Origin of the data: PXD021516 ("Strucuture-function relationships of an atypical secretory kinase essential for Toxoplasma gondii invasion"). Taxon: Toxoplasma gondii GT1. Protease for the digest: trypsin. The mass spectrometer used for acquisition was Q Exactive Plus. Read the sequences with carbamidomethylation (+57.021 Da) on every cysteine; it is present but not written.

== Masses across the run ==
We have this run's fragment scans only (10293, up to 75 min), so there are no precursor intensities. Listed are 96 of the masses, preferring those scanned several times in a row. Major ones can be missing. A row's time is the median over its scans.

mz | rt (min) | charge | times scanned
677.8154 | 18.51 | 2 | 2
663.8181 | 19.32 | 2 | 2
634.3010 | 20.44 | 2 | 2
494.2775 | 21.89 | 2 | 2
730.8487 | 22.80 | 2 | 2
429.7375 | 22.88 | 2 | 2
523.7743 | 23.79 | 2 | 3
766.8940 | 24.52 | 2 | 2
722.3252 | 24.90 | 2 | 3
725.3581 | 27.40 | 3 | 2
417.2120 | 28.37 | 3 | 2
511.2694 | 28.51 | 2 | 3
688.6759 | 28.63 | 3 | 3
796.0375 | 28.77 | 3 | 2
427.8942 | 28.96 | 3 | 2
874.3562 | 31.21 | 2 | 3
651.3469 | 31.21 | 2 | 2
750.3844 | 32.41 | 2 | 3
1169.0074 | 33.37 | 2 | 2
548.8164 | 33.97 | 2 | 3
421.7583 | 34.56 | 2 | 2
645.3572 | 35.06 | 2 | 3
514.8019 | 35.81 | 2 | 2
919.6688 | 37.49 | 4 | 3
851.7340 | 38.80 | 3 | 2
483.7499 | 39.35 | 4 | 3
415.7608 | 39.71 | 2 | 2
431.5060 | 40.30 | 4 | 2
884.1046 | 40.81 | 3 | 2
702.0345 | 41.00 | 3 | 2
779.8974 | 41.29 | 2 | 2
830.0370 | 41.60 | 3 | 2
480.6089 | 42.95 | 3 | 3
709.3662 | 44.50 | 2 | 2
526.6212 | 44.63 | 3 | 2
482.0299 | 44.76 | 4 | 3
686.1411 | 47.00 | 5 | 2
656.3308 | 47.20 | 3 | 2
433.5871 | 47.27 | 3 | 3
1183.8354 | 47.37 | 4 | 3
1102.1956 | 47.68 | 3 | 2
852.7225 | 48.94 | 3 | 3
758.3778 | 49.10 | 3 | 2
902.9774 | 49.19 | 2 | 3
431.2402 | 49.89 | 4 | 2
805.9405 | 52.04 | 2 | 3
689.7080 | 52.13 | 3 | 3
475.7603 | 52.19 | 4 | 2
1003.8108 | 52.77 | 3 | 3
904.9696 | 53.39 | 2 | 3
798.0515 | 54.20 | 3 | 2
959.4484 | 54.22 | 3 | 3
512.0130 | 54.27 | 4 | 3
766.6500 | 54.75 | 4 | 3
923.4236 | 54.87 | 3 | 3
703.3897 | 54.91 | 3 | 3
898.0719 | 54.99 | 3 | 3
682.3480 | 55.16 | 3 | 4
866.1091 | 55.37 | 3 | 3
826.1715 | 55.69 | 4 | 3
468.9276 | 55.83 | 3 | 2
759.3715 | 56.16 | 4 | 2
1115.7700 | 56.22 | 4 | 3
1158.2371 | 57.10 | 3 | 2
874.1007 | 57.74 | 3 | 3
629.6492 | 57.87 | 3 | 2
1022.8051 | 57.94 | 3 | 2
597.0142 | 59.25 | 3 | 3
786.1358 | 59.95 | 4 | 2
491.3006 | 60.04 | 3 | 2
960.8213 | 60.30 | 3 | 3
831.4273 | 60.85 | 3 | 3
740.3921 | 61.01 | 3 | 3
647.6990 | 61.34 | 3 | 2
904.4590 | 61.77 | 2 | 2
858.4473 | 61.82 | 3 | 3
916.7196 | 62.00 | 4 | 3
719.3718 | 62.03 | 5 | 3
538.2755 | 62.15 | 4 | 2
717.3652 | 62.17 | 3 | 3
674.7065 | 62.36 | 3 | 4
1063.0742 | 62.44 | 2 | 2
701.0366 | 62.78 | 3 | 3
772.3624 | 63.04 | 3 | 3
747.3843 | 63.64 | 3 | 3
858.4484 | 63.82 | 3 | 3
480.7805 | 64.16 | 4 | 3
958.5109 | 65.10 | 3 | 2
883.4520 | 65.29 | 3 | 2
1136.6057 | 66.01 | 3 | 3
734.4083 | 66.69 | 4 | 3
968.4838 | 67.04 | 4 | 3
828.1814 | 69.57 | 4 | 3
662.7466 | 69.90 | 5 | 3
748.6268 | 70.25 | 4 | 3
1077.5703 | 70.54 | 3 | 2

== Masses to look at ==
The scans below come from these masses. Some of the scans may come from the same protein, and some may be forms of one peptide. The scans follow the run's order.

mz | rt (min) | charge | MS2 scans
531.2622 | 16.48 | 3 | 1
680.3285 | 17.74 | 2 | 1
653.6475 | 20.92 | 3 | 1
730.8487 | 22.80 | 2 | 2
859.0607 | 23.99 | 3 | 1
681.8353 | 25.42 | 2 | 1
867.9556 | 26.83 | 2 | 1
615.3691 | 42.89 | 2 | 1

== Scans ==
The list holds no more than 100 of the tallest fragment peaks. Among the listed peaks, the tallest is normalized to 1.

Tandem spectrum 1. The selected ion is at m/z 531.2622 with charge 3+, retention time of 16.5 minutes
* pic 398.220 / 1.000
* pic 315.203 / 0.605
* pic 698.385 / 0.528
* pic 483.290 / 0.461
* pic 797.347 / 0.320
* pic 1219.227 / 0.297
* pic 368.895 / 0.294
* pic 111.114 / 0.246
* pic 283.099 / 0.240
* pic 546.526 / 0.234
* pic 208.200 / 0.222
Likeliest peptide: TTEHAEGAPGASPAPAK
Certainty: 90%
Ion assignments: 315.203 (y3), 483.290 (y5), 698.385 (y8), 398.220 (y9++), 797.347 (b8)

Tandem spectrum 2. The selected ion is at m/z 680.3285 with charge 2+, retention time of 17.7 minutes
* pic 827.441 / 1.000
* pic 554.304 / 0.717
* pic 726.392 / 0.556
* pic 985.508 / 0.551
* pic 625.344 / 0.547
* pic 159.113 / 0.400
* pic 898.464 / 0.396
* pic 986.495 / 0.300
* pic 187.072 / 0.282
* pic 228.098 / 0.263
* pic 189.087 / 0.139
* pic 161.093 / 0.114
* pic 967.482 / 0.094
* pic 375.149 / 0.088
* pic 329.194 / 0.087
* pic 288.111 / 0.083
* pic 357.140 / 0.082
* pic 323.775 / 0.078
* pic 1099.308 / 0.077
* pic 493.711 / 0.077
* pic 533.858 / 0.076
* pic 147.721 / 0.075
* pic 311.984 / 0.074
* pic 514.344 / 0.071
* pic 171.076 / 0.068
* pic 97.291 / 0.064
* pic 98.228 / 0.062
Likeliest peptide: STGESATTAPQGPR
Certainty: 99%
Ion assignments: 329.194 (y3), 554.304 (y5), 625.344 (y6), 726.392 (y7), 827.441 (y8), 985.508 (y10), 189.087 (b2), 375.149 (b4), 171.076 (b2-H2O), 228.098 (b3-H2O), 357.140 (b4-H2O), 161.093 (a2), 187.072 (int. GE)

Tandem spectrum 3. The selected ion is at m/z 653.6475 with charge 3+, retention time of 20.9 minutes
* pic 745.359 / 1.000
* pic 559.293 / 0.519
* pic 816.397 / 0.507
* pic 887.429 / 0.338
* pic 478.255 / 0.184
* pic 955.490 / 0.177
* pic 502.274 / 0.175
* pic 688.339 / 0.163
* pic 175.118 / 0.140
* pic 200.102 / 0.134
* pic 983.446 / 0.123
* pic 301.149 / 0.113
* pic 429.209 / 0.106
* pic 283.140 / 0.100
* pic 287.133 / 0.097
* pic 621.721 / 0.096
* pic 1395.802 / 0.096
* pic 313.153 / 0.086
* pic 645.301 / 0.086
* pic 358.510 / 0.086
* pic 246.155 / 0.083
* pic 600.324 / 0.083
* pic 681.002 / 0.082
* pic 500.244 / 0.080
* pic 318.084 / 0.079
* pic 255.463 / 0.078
Likeliest peptide: AQSAAAVGGSGGSAAAGEGQGAAR
Certainty: 99%
Ion assignments: 175.118 (y1), 246.155 (y2), 502.274 (y5), 559.293 (y6), 688.339 (y7), 745.359 (y8), 816.397 (y9), 887.429 (y10), 200.102 (b2), 287.133 (b3), 429.209 (b5), 500.244 (b6), 983.446 (b13-H2O), 301.149 (int. SAAA)

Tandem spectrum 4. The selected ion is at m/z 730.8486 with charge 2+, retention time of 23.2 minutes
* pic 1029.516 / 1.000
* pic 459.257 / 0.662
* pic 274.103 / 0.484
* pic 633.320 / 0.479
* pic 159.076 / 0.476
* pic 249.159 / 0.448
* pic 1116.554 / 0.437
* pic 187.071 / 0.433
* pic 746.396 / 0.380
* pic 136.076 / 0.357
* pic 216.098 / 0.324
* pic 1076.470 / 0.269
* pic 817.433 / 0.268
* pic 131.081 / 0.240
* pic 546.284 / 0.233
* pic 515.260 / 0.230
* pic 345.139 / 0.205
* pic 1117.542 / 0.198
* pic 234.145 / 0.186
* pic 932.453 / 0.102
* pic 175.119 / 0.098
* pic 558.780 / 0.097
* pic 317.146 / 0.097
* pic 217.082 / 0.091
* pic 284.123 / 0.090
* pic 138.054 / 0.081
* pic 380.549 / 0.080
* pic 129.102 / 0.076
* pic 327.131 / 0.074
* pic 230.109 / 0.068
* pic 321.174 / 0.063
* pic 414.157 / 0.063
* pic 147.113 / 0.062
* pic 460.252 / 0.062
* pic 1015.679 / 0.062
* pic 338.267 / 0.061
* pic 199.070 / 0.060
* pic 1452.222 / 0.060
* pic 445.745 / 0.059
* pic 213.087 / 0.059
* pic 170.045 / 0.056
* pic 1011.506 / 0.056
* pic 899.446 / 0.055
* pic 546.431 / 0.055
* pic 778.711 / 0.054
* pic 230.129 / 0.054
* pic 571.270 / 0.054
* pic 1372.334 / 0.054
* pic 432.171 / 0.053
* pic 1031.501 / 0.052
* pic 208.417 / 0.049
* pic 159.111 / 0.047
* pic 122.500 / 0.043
Likeliest peptide: SAGESPDALSSPQSK
Certainty: 99%
Ion assignments: 147.113 (y1), 234.145 (y2), 459.257 (y4), 546.284 (y5), 633.320 (y6), 746.396 (y7), 817.433 (y8), 932.453 (y9), 1029.516 (y10), 515.260 (y10++), 1116.554 (y11), 558.780 (y11++), 159.076 (b2), 216.098 (b3), 345.139 (b4), 432.171 (b5), 129.102 (y1-H2O), 1011.506 (y10-H2O), 327.131 (b4-H2O), 414.157 (b5-H2O), 131.081 (a2), 317.146 (a4), 187.071 (int. GE), 199.070 (int. ES-H2O), 213.087 (int. PD), 217.082 (int. ES), 274.103 (int. GES), 284.123 (int. PDA), 571.270 (int. PDALSS)

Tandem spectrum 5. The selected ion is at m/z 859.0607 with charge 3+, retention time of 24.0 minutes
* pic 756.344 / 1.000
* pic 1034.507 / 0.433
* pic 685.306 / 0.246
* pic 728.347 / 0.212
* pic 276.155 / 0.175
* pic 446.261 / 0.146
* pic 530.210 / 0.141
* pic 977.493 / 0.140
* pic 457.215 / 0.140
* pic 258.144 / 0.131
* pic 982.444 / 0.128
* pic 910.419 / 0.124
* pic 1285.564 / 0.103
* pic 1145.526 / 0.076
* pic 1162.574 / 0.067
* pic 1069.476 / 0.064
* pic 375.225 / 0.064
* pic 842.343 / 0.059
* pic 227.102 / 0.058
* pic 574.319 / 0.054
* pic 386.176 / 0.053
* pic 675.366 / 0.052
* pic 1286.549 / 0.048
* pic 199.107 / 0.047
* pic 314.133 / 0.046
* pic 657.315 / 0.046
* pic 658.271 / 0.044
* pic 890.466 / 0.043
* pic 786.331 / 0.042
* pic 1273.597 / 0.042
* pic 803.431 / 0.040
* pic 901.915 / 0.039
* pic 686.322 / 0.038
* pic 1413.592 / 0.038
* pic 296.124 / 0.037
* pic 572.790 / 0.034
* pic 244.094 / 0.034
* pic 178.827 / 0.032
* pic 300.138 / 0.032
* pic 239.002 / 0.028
Likeliest peptide: GRGDAPMAPESTDQQGSSQTQAVEK
Certainty: 99%
Ion assignments: 276.155 (y2), 375.225 (y3), 446.261 (y4), 574.319 (y5), 675.366 (y6), 803.431 (y7), 890.466 (y8), 977.493 (y9), 1034.507 (y10), 1162.574 (y11), 910.419 (y17++), 386.176 (b4), 457.215 (b5), 685.306 (b7), 756.344 (b8), 982.444 (b10), 1069.476 (b11), 1285.564 (b13), 1413.592 (b14), 258.144 (y2-H2O), 1145.526 (y11-NH3), 572.790 (y11-H2O++), 1273.597 (y12-NH3), 901.915 (y17-NH3++), 657.315 (a7), 728.347 (a8), 199.107 (int. PE-CO), 227.102 (int. PE), 244.094 (int. DQ), 296.124 (int. PES-H2O), 300.138 (int. APM), 314.133 (int. PES), 530.210 (int. PESTD), 658.271 (int. PESTDQ)

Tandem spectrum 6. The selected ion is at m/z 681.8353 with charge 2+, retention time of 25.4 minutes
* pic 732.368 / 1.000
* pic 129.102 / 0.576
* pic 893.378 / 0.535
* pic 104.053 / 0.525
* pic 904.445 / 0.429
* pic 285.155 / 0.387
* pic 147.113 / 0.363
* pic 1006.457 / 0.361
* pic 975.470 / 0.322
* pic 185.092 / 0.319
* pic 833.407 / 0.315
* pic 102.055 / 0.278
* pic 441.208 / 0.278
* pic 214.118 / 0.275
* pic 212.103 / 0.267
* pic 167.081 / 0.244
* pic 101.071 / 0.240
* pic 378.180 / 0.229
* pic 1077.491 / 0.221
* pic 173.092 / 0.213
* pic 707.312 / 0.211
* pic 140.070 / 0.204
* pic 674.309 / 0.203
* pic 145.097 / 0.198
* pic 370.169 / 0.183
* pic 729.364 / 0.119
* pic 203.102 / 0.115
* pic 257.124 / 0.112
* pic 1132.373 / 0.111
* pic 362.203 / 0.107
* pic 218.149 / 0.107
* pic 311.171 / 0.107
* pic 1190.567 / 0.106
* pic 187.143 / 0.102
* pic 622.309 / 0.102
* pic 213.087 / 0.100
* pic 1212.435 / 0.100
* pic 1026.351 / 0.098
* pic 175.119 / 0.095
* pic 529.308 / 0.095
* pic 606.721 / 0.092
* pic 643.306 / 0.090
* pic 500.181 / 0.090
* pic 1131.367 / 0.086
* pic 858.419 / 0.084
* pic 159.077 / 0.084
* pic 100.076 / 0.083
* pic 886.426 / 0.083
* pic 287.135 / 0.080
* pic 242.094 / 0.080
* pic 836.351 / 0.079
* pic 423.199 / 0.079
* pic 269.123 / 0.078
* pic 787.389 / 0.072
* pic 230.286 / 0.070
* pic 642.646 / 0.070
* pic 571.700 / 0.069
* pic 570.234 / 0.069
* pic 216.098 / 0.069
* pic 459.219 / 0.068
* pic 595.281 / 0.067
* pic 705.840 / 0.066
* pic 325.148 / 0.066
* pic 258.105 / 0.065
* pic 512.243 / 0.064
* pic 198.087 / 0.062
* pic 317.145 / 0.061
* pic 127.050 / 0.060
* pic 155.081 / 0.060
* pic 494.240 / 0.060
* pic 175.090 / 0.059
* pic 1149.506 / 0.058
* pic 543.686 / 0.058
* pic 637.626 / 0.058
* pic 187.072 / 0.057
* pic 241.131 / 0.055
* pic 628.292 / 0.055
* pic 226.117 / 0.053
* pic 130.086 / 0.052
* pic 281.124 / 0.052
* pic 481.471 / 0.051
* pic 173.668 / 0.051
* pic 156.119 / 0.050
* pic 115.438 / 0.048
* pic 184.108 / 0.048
Likeliest peptide: ATGGTAATPSWSQK
Certainty: 99%
Ion assignments: 147.113 (y1), 362.203 (y3), 732.368 (y6), 833.407 (y7), 904.445 (y8), 1190.567 (y12), 173.092 (b2), 287.135 (b4), 459.219 (b6), 129.102 (y1-H2O), 130.086 (y1-NH3), 155.081 (b2-H2O), 212.103 (b3-H2O), 269.123 (b4-H2O), 370.169 (b5-H2O), 441.208 (b6-H2O), 512.243 (b7-H2O), 145.097 (a2), 198.087 (int. TGG-H2O), 216.098 (int. TGG), 317.145 (int. TGGT), 101.071 (imm. Q)

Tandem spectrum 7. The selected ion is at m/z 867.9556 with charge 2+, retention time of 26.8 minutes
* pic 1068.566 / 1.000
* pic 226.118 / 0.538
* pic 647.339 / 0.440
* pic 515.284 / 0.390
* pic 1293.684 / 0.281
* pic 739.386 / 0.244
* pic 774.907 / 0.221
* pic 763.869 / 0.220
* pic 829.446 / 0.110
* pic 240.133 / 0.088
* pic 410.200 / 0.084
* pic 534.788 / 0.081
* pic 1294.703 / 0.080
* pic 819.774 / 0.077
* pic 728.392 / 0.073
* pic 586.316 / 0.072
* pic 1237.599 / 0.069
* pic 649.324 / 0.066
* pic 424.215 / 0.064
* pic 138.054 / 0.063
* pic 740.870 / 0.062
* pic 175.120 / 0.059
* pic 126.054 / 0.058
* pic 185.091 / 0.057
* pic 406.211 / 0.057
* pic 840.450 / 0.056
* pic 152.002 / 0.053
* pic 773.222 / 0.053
Likeliest peptide: VSAPSPQPAATAAAPAAEK
Certainty: 90%
Ion assignments: 515.284 (y5), 586.316 (y6), 728.392 (y8), 829.446 (y9), 1068.566 (y12), 534.788 (y12++), 1293.684 (y14), 647.339 (y14++), 739.386 (y16++), 774.907 (y17++), 240.133 (b3-H2O), 424.215 (b5-H2O), 649.324 (b7-H2O), 185.091 (int. PS), 226.118 (int. PQ), 410.200 (int. PSPQ)

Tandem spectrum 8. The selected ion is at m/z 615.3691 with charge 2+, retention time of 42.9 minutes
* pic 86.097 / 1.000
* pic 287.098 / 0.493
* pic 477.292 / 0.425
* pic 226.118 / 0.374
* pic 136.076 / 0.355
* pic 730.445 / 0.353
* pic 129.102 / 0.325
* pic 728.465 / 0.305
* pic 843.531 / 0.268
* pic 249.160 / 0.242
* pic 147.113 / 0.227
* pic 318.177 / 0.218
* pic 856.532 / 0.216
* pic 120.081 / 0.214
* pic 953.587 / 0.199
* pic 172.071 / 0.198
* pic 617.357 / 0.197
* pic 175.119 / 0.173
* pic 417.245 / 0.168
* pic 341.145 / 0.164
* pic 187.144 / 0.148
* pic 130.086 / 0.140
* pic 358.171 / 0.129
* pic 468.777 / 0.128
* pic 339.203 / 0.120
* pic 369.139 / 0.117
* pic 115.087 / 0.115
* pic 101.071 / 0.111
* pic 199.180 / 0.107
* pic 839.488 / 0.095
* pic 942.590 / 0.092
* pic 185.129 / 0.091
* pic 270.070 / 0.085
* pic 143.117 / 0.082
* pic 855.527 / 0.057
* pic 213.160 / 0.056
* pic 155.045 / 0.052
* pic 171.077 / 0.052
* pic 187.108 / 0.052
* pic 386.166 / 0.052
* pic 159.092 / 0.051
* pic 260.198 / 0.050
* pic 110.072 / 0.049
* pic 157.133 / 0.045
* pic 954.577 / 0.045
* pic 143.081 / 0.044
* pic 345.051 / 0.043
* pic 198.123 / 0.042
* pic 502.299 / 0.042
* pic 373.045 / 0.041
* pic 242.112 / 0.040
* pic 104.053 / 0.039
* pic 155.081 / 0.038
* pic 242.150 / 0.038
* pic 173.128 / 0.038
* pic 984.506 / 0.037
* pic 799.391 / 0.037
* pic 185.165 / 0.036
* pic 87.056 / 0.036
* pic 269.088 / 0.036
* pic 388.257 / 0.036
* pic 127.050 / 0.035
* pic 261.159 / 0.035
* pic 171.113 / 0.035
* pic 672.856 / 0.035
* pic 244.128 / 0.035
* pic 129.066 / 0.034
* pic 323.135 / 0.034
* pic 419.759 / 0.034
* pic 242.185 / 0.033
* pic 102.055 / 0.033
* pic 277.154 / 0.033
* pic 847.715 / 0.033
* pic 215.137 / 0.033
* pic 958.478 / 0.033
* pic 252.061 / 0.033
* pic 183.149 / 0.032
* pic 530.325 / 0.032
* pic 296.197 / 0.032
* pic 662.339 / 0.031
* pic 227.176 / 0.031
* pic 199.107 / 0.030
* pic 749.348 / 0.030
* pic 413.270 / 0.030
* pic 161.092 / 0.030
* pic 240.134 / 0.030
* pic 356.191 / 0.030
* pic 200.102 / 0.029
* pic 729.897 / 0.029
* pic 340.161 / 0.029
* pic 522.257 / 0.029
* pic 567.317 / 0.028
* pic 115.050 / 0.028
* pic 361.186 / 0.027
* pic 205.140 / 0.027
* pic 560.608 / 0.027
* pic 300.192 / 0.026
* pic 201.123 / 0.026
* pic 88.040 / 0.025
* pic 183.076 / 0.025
Likeliest peptide: LYPQILNAGIK
Certainty: 99%
Ion assignments: 147.113 (y1), 260.198 (y2), 388.257 (y4), 502.299 (y5), 728.465 (y7), 856.532 (y8), 953.587 (y9), 477.292 (y9++), 277.154 (b2), 129.102 (y1-H2O), 130.086 (y1-NH3), 242.185 (y2-H2O), 300.192 (y3-NH3), 839.488 (y8-NH3), 468.777 (y9-NH3++), 356.191 (b3-H2O), 249.160 (a2), 242.150 (int. AGI), 339.203 (int. PQI), 86.097 (imm. L/I), 87.056 (imm. N), 101.071 (imm. Q), 136.076 (imm. Y)

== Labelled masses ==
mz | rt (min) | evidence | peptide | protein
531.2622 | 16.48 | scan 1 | TTEHAEGAPGASPAPAK | MIF4G domain-containing protein (S7WKZ1)
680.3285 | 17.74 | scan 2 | STGESATTAPQGPR | MIF4G domain-containing protein (S7WKZ1)
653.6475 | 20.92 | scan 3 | AQSAAAVGGSGGSAAAGEGQGAAR | MIF4G domain-containing protein (S7WKZ1)
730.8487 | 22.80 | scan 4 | SAGESPDALSSPQSK | MIF4G domain-containing protein (S7WKZ1)
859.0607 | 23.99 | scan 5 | GRGDAPMAPESTDQQGSSQTQAVEK | MIF4G domain-containing protein (S7WKZ1)
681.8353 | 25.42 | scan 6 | ATGGTAATPSWSQK | MIF4G domain-containing protein (S7WKZ1)
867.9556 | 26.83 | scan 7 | VSAPSPQPAATAAAPAAEK | MIF4G domain-containing protein (S7WKZ1)
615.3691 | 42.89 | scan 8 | LYPQILNAGIK | MIF4G domain-containing protein (S7WKZ1)

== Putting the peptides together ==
- Scans 1, 2, 3, 4, 5, 6, 7 and 8: 8 peptides of MIF4G domain-containing protein (TGGT1_269180, S7WKZ1). These scans cover residues 699-715, 835-848, 945-958, 1018-1042, 1068-1086, 1403-1426, 1850-1864 and 2111-2121 of its 2668 residues.